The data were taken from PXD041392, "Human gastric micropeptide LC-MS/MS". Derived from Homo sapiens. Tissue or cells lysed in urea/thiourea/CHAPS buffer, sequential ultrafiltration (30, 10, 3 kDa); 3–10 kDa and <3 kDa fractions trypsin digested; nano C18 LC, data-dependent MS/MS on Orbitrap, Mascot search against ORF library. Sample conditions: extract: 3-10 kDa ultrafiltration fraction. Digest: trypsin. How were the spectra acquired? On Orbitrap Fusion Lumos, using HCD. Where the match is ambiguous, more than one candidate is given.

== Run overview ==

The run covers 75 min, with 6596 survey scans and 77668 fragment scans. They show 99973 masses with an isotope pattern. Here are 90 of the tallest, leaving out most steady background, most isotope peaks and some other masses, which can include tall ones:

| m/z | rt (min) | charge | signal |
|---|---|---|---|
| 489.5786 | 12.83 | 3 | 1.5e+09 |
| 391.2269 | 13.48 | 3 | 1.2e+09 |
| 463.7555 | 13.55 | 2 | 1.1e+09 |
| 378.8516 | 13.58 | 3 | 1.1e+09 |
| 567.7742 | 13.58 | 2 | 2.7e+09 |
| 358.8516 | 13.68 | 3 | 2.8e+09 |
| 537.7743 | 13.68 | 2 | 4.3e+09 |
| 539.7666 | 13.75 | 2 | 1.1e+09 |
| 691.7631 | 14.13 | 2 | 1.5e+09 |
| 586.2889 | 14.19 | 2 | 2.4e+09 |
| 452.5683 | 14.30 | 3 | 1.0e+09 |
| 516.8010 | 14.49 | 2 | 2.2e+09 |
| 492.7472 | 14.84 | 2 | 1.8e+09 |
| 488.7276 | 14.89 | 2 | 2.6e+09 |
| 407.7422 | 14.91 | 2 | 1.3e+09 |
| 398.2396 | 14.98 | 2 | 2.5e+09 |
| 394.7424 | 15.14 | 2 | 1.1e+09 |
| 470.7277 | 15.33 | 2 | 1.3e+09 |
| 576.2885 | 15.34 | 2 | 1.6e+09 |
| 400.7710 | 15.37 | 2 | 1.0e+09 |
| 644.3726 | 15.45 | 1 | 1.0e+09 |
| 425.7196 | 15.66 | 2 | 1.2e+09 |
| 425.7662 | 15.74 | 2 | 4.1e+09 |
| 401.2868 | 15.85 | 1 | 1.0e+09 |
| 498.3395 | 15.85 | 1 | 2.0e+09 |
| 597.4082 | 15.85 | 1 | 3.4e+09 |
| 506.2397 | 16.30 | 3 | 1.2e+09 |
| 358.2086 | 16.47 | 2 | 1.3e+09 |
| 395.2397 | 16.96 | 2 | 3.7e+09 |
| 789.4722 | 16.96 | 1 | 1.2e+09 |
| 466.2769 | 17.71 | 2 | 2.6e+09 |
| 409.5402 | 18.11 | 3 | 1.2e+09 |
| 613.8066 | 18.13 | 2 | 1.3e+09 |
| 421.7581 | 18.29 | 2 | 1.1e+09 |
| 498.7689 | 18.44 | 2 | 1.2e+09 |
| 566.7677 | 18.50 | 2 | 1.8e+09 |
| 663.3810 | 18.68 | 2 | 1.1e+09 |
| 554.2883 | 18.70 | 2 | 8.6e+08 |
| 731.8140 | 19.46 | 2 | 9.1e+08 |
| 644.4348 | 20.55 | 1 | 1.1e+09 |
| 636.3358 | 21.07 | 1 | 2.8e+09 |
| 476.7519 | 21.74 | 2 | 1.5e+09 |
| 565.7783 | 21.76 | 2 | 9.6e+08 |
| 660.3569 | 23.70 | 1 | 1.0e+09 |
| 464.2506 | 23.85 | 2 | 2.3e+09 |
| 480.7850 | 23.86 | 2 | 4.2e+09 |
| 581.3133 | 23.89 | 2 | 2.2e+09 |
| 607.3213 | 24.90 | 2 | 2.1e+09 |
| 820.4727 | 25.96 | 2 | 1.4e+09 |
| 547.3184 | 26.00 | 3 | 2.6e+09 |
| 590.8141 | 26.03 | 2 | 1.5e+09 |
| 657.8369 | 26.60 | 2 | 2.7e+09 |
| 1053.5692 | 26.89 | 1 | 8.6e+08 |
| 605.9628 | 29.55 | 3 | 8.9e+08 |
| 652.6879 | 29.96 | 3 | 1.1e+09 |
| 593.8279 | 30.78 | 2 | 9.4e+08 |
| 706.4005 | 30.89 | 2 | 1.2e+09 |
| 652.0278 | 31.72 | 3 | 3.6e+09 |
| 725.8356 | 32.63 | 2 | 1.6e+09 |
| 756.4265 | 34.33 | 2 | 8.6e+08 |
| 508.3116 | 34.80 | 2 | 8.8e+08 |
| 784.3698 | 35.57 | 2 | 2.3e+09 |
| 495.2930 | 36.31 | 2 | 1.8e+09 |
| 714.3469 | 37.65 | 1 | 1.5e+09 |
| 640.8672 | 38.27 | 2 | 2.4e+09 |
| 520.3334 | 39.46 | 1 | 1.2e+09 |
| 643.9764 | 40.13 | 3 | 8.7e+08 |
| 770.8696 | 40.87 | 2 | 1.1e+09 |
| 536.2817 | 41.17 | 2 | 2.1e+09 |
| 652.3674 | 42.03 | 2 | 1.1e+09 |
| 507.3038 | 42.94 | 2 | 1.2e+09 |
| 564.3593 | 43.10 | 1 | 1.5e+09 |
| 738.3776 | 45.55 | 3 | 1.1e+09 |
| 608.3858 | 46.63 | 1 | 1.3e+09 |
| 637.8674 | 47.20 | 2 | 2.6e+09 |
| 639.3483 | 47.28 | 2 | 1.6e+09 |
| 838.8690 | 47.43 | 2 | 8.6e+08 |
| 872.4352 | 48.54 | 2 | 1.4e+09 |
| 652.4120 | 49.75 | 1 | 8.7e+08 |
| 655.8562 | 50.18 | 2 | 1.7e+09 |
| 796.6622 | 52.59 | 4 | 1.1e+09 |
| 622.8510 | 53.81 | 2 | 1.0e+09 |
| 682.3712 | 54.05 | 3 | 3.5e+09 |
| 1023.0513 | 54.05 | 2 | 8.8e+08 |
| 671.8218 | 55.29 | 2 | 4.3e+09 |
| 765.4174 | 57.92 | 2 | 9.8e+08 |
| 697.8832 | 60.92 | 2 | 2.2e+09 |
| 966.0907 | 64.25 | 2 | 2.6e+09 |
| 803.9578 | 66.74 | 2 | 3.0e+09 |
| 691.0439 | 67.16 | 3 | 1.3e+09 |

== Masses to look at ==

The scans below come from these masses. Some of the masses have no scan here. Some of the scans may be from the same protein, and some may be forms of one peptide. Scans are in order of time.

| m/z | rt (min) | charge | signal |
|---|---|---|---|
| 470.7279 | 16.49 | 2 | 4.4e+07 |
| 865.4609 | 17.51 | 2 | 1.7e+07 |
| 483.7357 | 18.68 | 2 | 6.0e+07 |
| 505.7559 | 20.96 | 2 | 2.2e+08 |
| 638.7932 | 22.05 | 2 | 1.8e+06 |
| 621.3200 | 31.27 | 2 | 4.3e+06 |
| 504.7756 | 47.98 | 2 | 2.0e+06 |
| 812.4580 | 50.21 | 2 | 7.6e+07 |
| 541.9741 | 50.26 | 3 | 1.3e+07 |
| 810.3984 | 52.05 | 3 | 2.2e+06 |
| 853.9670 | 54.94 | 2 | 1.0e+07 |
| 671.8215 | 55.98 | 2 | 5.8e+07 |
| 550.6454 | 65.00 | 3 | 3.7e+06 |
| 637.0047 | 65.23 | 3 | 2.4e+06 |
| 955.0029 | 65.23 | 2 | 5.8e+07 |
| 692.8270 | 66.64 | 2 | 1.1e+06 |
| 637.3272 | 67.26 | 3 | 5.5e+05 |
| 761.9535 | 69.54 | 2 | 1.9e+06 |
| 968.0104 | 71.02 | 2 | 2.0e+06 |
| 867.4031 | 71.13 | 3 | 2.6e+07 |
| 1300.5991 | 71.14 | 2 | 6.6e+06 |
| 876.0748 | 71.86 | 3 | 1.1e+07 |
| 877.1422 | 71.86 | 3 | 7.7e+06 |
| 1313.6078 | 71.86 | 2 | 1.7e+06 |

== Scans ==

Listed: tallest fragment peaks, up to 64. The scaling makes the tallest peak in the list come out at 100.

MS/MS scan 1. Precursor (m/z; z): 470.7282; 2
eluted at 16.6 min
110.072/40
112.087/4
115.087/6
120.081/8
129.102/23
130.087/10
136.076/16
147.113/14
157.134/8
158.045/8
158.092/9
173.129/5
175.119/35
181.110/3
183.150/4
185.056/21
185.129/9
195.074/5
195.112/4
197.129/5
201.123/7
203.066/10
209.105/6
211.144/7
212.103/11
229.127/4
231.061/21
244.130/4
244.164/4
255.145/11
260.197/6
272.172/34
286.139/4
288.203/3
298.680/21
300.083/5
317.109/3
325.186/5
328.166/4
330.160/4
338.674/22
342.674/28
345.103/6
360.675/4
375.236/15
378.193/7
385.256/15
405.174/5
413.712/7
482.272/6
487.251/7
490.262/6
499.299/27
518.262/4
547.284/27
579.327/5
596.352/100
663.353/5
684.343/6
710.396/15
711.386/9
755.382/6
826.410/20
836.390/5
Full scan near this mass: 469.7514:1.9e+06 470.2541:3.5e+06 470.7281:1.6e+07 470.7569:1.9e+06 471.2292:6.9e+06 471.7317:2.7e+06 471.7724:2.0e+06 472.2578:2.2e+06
Sequences that fit:
1. DDNPNLPR 99%
From: Albumin (ALB, P02768)
Peak labels:
mz,ion
112.087,R-NH3 immonium
158.092,y1-NH3
175.119,y1
183.150,LP-CO internal
203.066,a2
211.144,LP internal
212.103,NP internal
231.061,b2
255.145,y2-NH3
272.172,y2
298.680,y5^2+
317.109,a3
325.186,PNL internal
345.103,b3
385.256,y3
482.272,y4-NH3
499.299,y4
579.327,y5-NH3
596.352,y5
710.396,y6

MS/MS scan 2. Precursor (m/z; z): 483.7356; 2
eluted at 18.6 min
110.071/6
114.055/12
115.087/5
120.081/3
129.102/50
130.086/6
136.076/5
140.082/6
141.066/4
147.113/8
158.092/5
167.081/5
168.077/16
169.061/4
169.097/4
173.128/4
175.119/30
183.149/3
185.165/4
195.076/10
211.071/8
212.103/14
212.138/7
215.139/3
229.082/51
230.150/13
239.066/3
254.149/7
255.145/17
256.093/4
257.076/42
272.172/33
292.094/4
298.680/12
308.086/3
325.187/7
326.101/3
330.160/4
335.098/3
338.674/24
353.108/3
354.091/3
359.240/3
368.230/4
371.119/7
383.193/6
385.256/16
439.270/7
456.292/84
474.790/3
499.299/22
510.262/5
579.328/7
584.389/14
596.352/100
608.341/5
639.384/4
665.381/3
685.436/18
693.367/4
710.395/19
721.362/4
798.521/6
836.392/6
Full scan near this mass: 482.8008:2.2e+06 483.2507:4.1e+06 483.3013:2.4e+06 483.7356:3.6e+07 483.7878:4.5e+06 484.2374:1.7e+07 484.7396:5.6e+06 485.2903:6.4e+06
Compared with scan 1, this peptide measures about 26.01 Da heavier. Shared peaks include scan 1's y1, y2, y3, y4, y5, y5^2+ and y6. Moved by the same mass: scan 1's b2 to 257.076, b3 to 371.119.
Sequences that fit:
1. [+26.0157]-DDNPNLPR 80%
2. something unlisted 20%
From: Albumin (ALB, P02768), if the peptide is right
Peak labels:
mz,ion
114.055,a1
158.092,y1-NH3
175.119,y1
212.103,NP internal
229.082,a2
239.066,b2-H2O
255.145,y2-NH3
257.076,b2
272.172,y2
298.680,y5^2+
325.187,PNL internal
353.108,b3-H2O
354.091,b3-NH3
368.230,y3-NH3
371.119,b3
385.256,y3
499.299,y4
579.328,y5-NH3
596.352,y5
693.367,y6-NH3
710.395,y6

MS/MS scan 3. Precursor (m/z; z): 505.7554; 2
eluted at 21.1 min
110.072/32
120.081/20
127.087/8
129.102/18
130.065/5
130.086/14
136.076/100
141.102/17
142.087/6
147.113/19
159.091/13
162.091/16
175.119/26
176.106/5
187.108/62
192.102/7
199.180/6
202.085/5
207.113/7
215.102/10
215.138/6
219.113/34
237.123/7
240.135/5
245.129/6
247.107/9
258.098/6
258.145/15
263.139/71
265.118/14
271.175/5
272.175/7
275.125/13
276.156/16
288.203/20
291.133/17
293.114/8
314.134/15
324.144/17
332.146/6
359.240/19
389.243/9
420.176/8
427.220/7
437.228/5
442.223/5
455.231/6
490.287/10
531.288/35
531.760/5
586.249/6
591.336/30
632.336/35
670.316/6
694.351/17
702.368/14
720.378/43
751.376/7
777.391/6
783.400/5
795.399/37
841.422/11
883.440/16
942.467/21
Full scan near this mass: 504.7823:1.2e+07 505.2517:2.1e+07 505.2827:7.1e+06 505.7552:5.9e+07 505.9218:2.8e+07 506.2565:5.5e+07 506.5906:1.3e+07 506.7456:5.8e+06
Sequences that fit:
1. [+26.0157]-TYETTLEK 80%
2. something unlisted 20%
From: Albumin (ALB, P02768), if the peptide is right
Peak labels:
mz,ion
129.102,y1-H2O
130.086,y1-NH3
136.076,Y immonium
147.113,y1
258.145,y2-H2O
263.139,a2
276.156,y2
291.133,b2
314.134,ETT-H2O internal
332.146,ETT internal
389.243,y3
420.176,b3
442.223,y7^2+
490.287,y4
591.336,y5
702.368,y6-H2O
720.378,y6
883.440,y7

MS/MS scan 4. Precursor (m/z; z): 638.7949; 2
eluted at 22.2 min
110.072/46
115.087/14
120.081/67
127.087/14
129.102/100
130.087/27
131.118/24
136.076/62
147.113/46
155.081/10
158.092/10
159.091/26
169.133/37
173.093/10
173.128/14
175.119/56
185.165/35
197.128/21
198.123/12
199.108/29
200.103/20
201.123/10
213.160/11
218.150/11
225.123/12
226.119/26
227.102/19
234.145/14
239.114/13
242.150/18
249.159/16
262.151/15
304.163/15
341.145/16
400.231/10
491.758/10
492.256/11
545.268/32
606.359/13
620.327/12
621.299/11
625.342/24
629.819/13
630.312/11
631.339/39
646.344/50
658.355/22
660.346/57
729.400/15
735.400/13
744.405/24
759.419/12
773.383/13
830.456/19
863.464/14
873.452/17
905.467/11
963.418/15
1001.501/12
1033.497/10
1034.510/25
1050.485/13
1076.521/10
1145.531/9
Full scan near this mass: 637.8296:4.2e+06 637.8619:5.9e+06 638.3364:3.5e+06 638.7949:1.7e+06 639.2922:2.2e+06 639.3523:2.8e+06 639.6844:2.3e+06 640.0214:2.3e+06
Sequences that fit:
1. [+26.0157]-AENYDIPSADR 85%
2. something unlisted 15%
From: Ubiquitin-like modifier-activating enzyme 1 (UBA1, P22314)
Peak labels:
mz,ion
136.076,Y immonium
158.092,y1-NH3
175.119,y1
199.108,a2
227.102,b2
341.145,b3
545.268,y5
658.355,y6
773.383,y7
1050.485,y9

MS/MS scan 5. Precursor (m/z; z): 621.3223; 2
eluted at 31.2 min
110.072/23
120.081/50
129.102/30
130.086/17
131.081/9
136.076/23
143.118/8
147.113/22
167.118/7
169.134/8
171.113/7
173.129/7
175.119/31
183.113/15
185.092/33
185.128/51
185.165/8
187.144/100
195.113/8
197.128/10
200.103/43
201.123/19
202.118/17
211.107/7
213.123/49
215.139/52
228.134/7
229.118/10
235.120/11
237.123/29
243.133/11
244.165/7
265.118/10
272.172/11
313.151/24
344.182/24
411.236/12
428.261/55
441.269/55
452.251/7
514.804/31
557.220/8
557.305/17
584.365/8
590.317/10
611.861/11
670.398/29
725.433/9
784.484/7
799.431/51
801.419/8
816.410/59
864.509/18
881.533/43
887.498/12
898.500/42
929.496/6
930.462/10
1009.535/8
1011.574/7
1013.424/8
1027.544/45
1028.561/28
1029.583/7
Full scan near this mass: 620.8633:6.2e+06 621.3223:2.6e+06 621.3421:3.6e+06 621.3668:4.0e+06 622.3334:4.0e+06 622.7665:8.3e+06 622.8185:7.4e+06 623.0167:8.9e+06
Sequences that fit:
1. [+42.0106]-AAQIPESDQIK 90%
From: Mitochondrial import inner membrane translocase subunit Tim9 (TIMM9, Q9Y5J7)
Peak labels:
mz,ion
129.102,y1-H2O
130.086,y1-NH3
147.113,y1
185.092,b2
313.151,b3
590.317,y5
816.410,y7
929.496,y8

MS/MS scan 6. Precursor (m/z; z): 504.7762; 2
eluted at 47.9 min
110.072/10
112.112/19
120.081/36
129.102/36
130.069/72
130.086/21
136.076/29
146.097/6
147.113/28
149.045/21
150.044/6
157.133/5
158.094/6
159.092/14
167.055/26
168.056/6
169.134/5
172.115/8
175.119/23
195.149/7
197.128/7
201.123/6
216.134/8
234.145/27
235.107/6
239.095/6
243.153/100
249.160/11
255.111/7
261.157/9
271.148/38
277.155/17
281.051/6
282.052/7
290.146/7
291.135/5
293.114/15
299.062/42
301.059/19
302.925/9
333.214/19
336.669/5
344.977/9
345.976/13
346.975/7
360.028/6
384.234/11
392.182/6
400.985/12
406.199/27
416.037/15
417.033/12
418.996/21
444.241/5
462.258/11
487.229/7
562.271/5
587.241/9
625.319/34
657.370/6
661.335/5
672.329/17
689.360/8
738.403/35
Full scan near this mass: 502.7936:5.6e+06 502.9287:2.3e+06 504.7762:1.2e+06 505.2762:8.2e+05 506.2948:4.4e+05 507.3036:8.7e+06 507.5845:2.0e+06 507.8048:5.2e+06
Sequences that fit:
1. RNLYSDLK 90%
From: All-trans-retinol 13,14-reductase (RETSAT, Q6NUM9)
Peak labels:
mz,ion
129.102,y1-H2O
130.086,y1-NH3
136.076,Y immonium
147.113,y1
243.153,a2
271.148,b2
384.234,b3
444.241,y4-H2O
462.258,y4
625.319,y5
738.403,y6

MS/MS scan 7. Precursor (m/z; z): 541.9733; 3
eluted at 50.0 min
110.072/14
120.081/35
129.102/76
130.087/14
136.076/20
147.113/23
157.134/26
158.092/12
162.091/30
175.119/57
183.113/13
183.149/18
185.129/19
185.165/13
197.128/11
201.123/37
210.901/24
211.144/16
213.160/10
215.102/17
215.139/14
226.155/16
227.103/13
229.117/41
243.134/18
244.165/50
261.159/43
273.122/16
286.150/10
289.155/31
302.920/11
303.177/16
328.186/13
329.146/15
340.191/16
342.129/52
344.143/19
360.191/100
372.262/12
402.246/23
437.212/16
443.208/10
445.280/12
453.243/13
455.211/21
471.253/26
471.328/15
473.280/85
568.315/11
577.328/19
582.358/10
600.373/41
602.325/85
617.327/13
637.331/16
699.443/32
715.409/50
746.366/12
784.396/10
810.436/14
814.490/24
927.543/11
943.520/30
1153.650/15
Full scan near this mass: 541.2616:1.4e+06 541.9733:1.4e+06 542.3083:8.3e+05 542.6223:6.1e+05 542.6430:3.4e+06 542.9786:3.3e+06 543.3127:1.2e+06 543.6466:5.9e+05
Sequences that fit:
1. LAGTQPLEVLEAVQR 99%
From: Ubiquitin-like modifier-activating enzyme 1 (UBA1, P22314)
Peak labels:
mz,ion
157.134,a2
158.092,y1-NH3
175.119,y1
185.129,b2
286.150,y2-NH3
303.177,y2
402.246,y3
453.243,b5-H2O
471.253,b5
473.280,y4
568.315,b6
577.328,y10^2+
602.325,y5
715.409,y6
810.436,b8
943.520,y8
1153.650,y10

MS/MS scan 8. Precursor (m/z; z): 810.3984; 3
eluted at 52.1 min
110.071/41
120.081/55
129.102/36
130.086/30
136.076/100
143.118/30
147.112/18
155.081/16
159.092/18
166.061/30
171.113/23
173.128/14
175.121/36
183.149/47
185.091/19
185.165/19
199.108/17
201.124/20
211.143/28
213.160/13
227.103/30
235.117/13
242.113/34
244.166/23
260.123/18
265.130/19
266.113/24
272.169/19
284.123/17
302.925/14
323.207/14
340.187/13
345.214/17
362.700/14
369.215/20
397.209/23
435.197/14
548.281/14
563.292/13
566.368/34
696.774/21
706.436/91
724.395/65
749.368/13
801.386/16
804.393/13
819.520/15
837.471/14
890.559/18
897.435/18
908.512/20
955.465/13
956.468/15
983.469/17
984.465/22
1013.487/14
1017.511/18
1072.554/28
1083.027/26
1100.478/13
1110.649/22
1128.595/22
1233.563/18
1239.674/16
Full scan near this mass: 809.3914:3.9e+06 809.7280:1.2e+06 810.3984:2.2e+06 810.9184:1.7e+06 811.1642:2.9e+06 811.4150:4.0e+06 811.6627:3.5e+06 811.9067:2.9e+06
Sequences that fit:
1. LSEPSLPIEDSQDLYNASPEPK 60%
2. something unlisted 40%
From: Claspin (CLSPN, Q9HAW4), if the peptide is right
Peak labels:
mz,ion
129.102,y1-H2O
130.086,y1-NH3
136.076,Y immonium
147.112,y1
173.128,a2
201.124,b2
244.166,y2
724.395,b7
804.393,prec-H2O^3+
837.471,b8

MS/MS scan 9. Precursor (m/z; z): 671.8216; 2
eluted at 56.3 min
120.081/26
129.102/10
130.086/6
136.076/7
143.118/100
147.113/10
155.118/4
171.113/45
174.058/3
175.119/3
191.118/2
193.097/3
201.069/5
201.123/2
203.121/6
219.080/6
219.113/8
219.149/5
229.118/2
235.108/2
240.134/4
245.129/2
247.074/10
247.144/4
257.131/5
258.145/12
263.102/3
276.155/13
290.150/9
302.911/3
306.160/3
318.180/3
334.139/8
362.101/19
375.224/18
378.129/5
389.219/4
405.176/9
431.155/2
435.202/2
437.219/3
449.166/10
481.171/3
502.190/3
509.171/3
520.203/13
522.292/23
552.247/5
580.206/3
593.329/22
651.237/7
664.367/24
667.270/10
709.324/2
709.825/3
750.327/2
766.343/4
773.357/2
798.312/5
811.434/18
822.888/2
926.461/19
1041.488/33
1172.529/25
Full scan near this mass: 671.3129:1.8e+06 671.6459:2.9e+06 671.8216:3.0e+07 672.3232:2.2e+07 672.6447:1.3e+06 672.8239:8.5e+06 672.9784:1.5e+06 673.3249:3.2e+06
Sequences that fit:
1. AVMDDFAAFVEK 99%
From: Albumin (ALB, P02768)
Peak labels:
mz,ion
120.081,F immonium
129.102,y1-H2O
130.086,y1-NH3
143.118,a2
147.113,y1
171.113,b2
191.118,FA-CO internal
201.123,VE-CO internal
219.080,MD-CO internal
219.113,FA internal
219.149,FV-CO internal
229.118,VE internal
235.108,DF-CO internal
247.074,MD internal
247.144,FV internal
258.145,y2-H2O
263.102,DF internal
276.155,y2
290.150,FAA internal
318.180,AFV internal
334.139,DFA internal
362.101,MDD internal
375.224,y3
378.129,DDF internal
389.219,AAFV internal
405.176,DFAA internal
437.219,FAAF internal
449.166,DDFA internal
509.171,MDDF internal
522.292,y4
593.329,y5
664.367,y6
811.434,y7
926.461,y8
1041.488,y9
1172.529,y10

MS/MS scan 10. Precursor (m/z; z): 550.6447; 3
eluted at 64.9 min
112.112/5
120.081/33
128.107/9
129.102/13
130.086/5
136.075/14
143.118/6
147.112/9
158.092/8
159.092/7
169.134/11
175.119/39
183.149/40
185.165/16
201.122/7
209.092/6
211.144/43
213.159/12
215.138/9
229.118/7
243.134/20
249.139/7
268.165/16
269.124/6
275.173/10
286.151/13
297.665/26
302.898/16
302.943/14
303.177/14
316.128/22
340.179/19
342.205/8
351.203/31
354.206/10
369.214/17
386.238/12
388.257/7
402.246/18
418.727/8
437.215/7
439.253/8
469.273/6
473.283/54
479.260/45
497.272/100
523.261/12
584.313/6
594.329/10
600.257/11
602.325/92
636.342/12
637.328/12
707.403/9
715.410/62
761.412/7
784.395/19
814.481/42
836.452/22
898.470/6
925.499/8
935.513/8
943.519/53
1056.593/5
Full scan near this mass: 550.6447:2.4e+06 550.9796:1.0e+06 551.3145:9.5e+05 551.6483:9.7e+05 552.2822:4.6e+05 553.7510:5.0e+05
Against scan 7, the neutral mass is about 26.01 Da heavier. Shared peaks include that scan's y1, y2, y3, y4, y5, y6 and y8. Shifted by that mass: that scan's b2 to 211.144, b5 to 497.272, b6 to 594.329, b8 to 836.452.
Sequences that fit:
1. [+26.0157]-LAGTQPLEVLEAVQR 80%
2. something unlisted 20%
From: Ubiquitin-like modifier-activating enzyme 1 (UBA1, P22314), if the peptide is right
Peak labels:
mz,ion
112.112,a1
158.092,y1-NH3
175.119,y1
183.149,a2
185.165,VL-CO internal
201.122,EV-CO internal
211.144,b2
213.159,VL internal
215.138,LE-CO internal
229.118,EV internal
243.134,LE internal
268.165,b3
286.151,y2-NH3
303.177,y2
351.203,b4-H2O
369.214,b4
402.246,y3
439.253,PLEV internal
469.273,a5
473.283,y4
479.260,b5-H2O
497.272,b5
584.313,y5-H2O
594.329,b6
602.325,y5
707.403,b7
715.410,y6
814.481,y7
836.452,b8
925.499,y8-H2O
935.513,b9
943.519,y8
1056.593,y9

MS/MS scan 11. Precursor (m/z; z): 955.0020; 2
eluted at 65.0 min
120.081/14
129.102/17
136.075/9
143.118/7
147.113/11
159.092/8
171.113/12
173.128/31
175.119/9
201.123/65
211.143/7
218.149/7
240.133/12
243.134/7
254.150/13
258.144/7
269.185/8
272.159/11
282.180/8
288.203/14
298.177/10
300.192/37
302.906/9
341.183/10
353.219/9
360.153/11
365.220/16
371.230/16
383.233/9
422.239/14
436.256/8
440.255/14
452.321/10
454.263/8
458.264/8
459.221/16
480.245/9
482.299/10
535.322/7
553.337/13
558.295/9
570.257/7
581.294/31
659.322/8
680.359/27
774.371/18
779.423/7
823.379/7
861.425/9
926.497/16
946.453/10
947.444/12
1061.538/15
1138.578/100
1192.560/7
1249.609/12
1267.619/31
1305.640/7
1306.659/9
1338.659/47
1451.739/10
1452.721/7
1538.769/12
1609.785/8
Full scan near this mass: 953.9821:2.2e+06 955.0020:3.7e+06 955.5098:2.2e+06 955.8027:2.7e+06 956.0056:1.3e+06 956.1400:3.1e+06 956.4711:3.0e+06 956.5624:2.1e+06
Sequences that fit:
1. SLVASLAEPDFVVTDFAK 99%
From: Ubiquitin-like modifier-activating enzyme 1 (UBA1, P22314)
Peak labels:
mz,ion
120.081,F immonium
129.102,y1-H2O
143.118,VA-CO internal
147.113,y1
171.113,VA internal
173.128,a2
201.123,b2
218.149,y2
240.133,VAS-H2O internal
254.150,ASL-H2O internal
258.144,VAS internal
272.159,ASL internal
282.180,b3-H2O
300.192,b3
353.219,b4-H2O
360.153,PDF internal
365.220,y3
371.230,b4
440.255,b5-H2O
458.264,b5
459.221,PDFV internal
480.245,y4
553.337,b6-H2O
558.295,PDFVV internal
581.294,y5
680.359,y6
779.423,y7
926.497,y8
1138.578,y10
1249.609,y11-H2O
1267.619,y11
1338.659,y12
1451.739,y13
1538.769,y14

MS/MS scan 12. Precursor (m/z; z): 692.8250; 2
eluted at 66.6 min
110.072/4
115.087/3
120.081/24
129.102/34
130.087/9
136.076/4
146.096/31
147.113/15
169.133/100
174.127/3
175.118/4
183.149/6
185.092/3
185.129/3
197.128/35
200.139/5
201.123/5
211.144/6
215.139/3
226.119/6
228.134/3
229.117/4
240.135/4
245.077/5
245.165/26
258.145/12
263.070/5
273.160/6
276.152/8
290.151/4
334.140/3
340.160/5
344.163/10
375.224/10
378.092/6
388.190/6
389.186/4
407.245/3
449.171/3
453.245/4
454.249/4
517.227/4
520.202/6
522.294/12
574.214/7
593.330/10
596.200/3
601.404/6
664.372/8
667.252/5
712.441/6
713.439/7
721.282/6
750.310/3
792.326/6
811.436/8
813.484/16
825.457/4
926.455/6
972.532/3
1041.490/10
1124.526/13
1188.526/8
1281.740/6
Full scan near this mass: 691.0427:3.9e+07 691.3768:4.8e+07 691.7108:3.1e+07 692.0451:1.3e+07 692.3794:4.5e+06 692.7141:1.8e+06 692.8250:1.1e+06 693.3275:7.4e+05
Relative to scan 9, this peptide measures about 42.01 Da heavier. Shared peaks include that scan's y2, y3, y4, y5, y6, y7, y8 and y9.
Sequences that fit:
1. [+26.0157]-AVM[+15.9949]DDFAAFVEK 85%
2. something unlisted 15%
From: Albumin (ALB, P02768)
Peak labels:
mz,ion
120.081,F immonium
129.102,y1-H2O
130.087,y1-NH3
147.113,y1
169.133,a2
197.128,b2
201.123,VE-CO internal
229.117,VE internal
258.145,y2-H2O
263.070,M[+15.9949]D internal
276.152,y2
290.151,FAA internal
334.140,DFA internal
344.163,b3
375.224,y3
522.294,y4
574.214,b5
593.330,y5
664.372,y6
721.282,b6
792.326,b7
811.436,y7
926.455,y8
1041.490,y9
1124.526,y10-CH4SO
1188.526,y10

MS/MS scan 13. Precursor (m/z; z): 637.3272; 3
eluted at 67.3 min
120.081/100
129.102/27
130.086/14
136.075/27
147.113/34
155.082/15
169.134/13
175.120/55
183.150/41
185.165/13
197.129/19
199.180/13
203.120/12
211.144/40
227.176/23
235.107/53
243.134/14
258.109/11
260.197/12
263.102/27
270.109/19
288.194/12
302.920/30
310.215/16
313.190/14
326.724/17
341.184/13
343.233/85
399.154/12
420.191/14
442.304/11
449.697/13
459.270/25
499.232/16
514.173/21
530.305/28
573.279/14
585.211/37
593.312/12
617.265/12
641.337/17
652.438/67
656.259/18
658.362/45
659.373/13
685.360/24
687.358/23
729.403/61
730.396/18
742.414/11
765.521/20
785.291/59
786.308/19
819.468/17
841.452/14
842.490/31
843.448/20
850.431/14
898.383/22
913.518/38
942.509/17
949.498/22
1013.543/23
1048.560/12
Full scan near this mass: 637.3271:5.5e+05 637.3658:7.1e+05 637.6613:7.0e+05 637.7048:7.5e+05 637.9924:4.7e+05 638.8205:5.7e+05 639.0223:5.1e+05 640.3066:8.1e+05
Sequences that fit:
1. [+26.0157]-NEEDAAELVALAQAVNAR 85%
2. something unlisted 15%
From: Ubiquitin-like modifier-activating enzyme 1 (UBA1, P22314)
Peak labels:
mz,ion
175.120,y1
258.109,DAA internal
270.109,b2
313.190,LAQ internal
399.154,b3
459.270,y4
514.173,b4
530.305,y5
585.211,b5
641.337,y6-NH3
656.259,b6
658.362,y6
729.403,y7
785.291,b7
842.490,y8
898.383,b8
913.518,y9

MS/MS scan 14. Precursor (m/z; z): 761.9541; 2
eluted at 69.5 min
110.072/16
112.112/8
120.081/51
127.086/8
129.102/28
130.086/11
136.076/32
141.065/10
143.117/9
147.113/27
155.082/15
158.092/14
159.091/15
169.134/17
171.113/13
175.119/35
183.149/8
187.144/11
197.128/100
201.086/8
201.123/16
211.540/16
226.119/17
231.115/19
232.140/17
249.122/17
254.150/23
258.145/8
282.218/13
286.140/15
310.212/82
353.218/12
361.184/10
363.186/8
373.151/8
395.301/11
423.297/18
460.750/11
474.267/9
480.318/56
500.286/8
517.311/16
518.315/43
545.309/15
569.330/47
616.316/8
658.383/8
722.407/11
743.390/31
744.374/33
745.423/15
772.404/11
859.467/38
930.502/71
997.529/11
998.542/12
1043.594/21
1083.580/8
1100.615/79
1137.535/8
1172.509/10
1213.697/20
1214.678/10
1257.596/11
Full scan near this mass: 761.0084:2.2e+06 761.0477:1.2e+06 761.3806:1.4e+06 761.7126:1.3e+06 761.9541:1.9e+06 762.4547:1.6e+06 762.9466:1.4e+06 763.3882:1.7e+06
Sequences that fit:
1. [+26.0157]-LGLLGLANSLAIEGR 90%
From: Peroxisomal multifunctional enzyme type 2 (HSD17B4, P51659)
Peak labels:
mz,ion
112.112,a1
143.117,GL-CO internal
158.092,y1-NH3
169.134,a2
171.113,GL internal
175.119,y1
197.128,b2
201.123,SL internal
232.140,y2
282.218,a3
310.212,b3
361.184,y3
395.301,a4
423.297,b4
474.267,y4
480.318,b5
545.309,y5
658.383,y6
745.423,y7
859.467,y8
930.502,y9
1043.594,y10
1083.580,y11-NH3
1100.615,y11
1213.697,y12

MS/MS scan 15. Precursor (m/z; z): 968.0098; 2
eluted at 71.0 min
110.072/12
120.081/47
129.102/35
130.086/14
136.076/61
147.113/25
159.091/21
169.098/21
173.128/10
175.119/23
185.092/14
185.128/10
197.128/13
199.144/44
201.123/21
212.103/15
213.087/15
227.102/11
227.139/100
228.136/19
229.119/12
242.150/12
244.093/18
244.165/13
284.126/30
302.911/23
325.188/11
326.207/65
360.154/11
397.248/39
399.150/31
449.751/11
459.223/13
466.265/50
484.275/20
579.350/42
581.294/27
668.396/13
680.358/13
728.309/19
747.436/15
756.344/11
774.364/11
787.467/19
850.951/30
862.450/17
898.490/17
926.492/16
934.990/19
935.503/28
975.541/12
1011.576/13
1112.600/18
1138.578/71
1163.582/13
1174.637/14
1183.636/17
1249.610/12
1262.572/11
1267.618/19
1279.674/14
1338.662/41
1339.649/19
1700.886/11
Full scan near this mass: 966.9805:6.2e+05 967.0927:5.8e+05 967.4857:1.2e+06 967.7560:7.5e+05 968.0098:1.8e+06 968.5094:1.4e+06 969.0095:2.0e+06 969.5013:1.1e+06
Relative to scan 11, this peptide measures about 26.02 Da heavier. Shared peaks include that scan's y1, y5, y6, y8, y10, y11 and y12. Shifted by that mass: scan 11's b2 to 227.139, b3 to 326.207, b4 to 397.248, b5 to 484.275.
Sequences that fit:
1. [+26.0157]-SLVASLAEPDFVVTDFAK 90%
From: Ubiquitin-like modifier-activating enzyme 1 (UBA1, P22314)
Peak labels:
mz,ion
120.081,F immonium
129.102,y1-H2O
130.086,y1-NH3
147.113,y1
185.092,PD-CO internal
185.128,LA internal
199.144,a2
201.123,y2-NH3
213.087,PD internal
227.102,EP internal
227.139,b2
326.207,b3
360.154,PDF internal
397.248,b4
459.223,PDFV internal
466.265,b5-H2O
484.275,b5
579.350,b6-H2O
581.294,y5
668.396,b7
680.358,y6
926.492,y8
1138.578,y10
1249.610,y11-H2O
1267.618,y11
1338.662,y12

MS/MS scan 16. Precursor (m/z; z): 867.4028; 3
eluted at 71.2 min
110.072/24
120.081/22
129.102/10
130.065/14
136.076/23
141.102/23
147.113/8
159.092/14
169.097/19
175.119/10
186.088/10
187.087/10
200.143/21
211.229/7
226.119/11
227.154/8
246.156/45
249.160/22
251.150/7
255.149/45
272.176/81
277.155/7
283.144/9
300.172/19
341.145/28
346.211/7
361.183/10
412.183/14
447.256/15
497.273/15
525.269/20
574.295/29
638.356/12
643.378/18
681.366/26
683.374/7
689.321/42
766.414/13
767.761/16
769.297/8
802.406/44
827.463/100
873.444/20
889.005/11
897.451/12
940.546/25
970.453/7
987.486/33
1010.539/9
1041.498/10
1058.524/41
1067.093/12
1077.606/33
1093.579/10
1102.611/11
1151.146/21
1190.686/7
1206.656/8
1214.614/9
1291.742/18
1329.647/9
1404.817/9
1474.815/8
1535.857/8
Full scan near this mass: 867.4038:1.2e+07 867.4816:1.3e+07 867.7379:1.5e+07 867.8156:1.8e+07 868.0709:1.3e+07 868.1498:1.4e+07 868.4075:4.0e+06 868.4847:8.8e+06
Sequences that fit:
1. IYDDDFFQNLDGVANALDNVDAR 99%
From: Ubiquitin-like modifier-activating enzyme 1 (UBA1, P22314)
Peak labels:
mz,ion
120.081,F immonium
136.076,Y immonium
175.119,y1
246.156,y2
249.160,a2
277.155,b2
361.183,y3
574.295,y5
689.321,y6
769.297,b6
802.406,y7
873.444,y8
970.453,y9-NH3
987.486,y9
1041.498,y10-NH3
1058.524,y10
1214.614,y12
1329.647,y13

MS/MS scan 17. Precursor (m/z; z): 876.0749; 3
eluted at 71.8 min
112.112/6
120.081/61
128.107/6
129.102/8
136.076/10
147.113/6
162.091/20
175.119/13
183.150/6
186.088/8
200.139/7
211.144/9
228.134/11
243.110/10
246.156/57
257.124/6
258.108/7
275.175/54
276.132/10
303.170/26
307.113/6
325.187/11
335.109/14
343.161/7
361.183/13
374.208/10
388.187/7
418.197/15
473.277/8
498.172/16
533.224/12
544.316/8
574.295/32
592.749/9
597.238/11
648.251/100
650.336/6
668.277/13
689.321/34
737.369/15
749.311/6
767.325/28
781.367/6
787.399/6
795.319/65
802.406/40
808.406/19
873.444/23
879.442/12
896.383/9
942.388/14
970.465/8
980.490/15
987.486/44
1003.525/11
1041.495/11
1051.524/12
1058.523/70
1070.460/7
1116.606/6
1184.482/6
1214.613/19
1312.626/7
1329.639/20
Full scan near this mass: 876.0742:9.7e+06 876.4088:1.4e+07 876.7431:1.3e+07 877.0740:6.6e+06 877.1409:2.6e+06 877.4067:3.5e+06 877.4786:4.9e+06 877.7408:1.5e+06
Against scan 16, this peptide measures about 26.02 Da heavier. Shared peaks include that scan's y5, y6, y7, y8, y9, y10, y12 and y13. Moved by the same mass: scan 16's b2 to 303.170, b6 to 795.319.
Sequences that fit:
1. [+26.0157]-IYDDDFFQNLDGVANALDNVDAR 90%
From: Ubiquitin-like modifier-activating enzyme 1 (UBA1, P22314)
Peak labels:
mz,ion
112.112,a1
120.081,F immonium
136.076,Y immonium
175.119,y1
186.088,AN internal
200.139,NL-CO internal
228.134,NL internal
243.110,QN internal
246.156,y2
257.124,ANA internal
275.175,a2
276.132,FQ internal
303.170,b2
343.161,NLD internal
361.183,y3
418.197,b3
533.224,b4
574.295,y5
648.251,b5
689.321,y6
767.325,a6
795.319,b6
802.406,y7
873.444,y8
942.388,b7
970.465,y9-NH3
987.486,y9
1041.495,y10-NH3
1058.523,y10
1184.482,b9
1214.613,y12
1329.639,y13

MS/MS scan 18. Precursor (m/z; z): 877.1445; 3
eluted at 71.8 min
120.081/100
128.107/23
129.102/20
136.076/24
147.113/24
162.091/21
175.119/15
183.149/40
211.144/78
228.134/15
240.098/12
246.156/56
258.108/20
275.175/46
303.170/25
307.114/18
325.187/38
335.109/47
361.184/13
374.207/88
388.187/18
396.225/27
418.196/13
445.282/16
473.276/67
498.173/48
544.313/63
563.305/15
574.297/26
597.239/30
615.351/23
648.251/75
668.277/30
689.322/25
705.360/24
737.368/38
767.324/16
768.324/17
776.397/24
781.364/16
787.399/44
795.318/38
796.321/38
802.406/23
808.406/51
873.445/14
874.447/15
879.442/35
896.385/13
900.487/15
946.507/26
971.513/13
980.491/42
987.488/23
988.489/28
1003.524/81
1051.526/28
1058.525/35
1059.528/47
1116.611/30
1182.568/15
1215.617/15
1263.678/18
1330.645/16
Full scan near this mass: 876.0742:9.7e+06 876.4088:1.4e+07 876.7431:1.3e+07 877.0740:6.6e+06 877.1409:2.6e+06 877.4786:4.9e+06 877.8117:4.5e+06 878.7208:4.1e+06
Sequences that fit:
1. [+26.0157]-LAYVAAGDLAPINAFIGGLAAQEVMK 90%
From: Ubiquitin-like modifier-activating enzyme 1 (UBA1, P22314)
Peak labels:
mz,ion
120.081,F immonium
129.102,y1-H2O
136.076,Y immonium
147.113,y1
183.149,a2
211.144,b2
228.134,IGG internal
325.187,PIN internal
374.207,b3
396.225,APIN internal
445.282,a4
473.276,b4
544.313,b5
615.351,b6
705.360,y6
776.397,y7
787.399,b8
900.487,b9
946.507,y9
971.513,b10
1003.524,y10
1116.611,y11
1263.678,y12

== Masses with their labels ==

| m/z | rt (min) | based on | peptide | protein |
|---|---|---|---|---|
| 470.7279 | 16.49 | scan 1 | DDNPNLPR | ALB |
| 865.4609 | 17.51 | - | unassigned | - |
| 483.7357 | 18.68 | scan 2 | [+26.0157]-DDNPNLPR (uncertain) | ALB, if the peptide is right |
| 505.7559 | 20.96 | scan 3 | [+26.0157]-TYETTLEK (uncertain) | ALB, if the peptide is right |
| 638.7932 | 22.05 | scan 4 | [+26.0157]-AENYDIPSADR | UBA1 |
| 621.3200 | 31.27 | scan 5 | [+42.0106]-AAQIPESDQIK | TIMM9 |
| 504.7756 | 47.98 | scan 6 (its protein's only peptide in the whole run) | RNLYSDLK | RETSAT (rests on one peptide) |
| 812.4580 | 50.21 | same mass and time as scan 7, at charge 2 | LAGTQPLEVLEAVQR | UBA1 |
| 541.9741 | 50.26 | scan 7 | LAGTQPLEVLEAVQR | UBA1 |
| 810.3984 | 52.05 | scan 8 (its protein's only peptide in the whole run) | LSEPSLPIEDSQDLYNASPEPK (uncertain) | CLSPN, if the peptide is right (rests on one peptide) |
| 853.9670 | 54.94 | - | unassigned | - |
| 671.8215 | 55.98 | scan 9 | AVMDDFAAFVEK | ALB |
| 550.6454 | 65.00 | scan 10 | [+26.0157]-LAGTQPLEVLEAVQR (uncertain) | UBA1, if the peptide is right |
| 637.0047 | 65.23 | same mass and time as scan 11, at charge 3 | SLVASLAEPDFVVTDFAK | UBA1 |
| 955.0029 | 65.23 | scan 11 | SLVASLAEPDFVVTDFAK | UBA1 |
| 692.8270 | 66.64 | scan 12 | [+26.0157]-AVM[+15.9949]DDFAAFVEK | ALB |
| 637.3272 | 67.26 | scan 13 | [+26.0157]-NEEDAAELVALAQAVNAR | UBA1 |
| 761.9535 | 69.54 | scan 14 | [+26.0157]-LGLLGLANSLAIEGR | HSD17B4 |
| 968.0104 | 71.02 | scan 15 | [+26.0157]-SLVASLAEPDFVVTDFAK | UBA1 |
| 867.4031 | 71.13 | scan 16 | IYDDDFFQNLDGVANALDNVDAR | UBA1 |
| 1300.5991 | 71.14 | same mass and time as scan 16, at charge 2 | IYDDDFFQNLDGVANALDNVDAR | UBA1 |
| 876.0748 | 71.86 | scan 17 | [+26.0157]-IYDDDFFQNLDGVANALDNVDAR | UBA1 |
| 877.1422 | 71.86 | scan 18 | [+26.0157]-LAYVAAGDLAPINAFIGGLAAQEVMK | UBA1 |
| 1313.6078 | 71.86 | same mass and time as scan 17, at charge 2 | [+26.0157]-IYDDDFFQNLDGVANALDNVDAR | UBA1 |

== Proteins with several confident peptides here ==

- Scans 1, 9 and 12: 2 peptides of Albumin (ALB, P02768). These scans cover residues 131-138 and 570-581 of its 609 residues. Scans 2 and 3 may belong here too.
- Scans 4, 7, 11, 13, 15, 16, 17 and 18: 6 peptides of Ubiquitin-like modifier-activating enzyme 1 (UBA1, P22314). These scans cover residues 305-322, 351-368, 386-411, 559-581, 679-693 and 870-880 of its 1058 residues. Scan 10 may belong here too.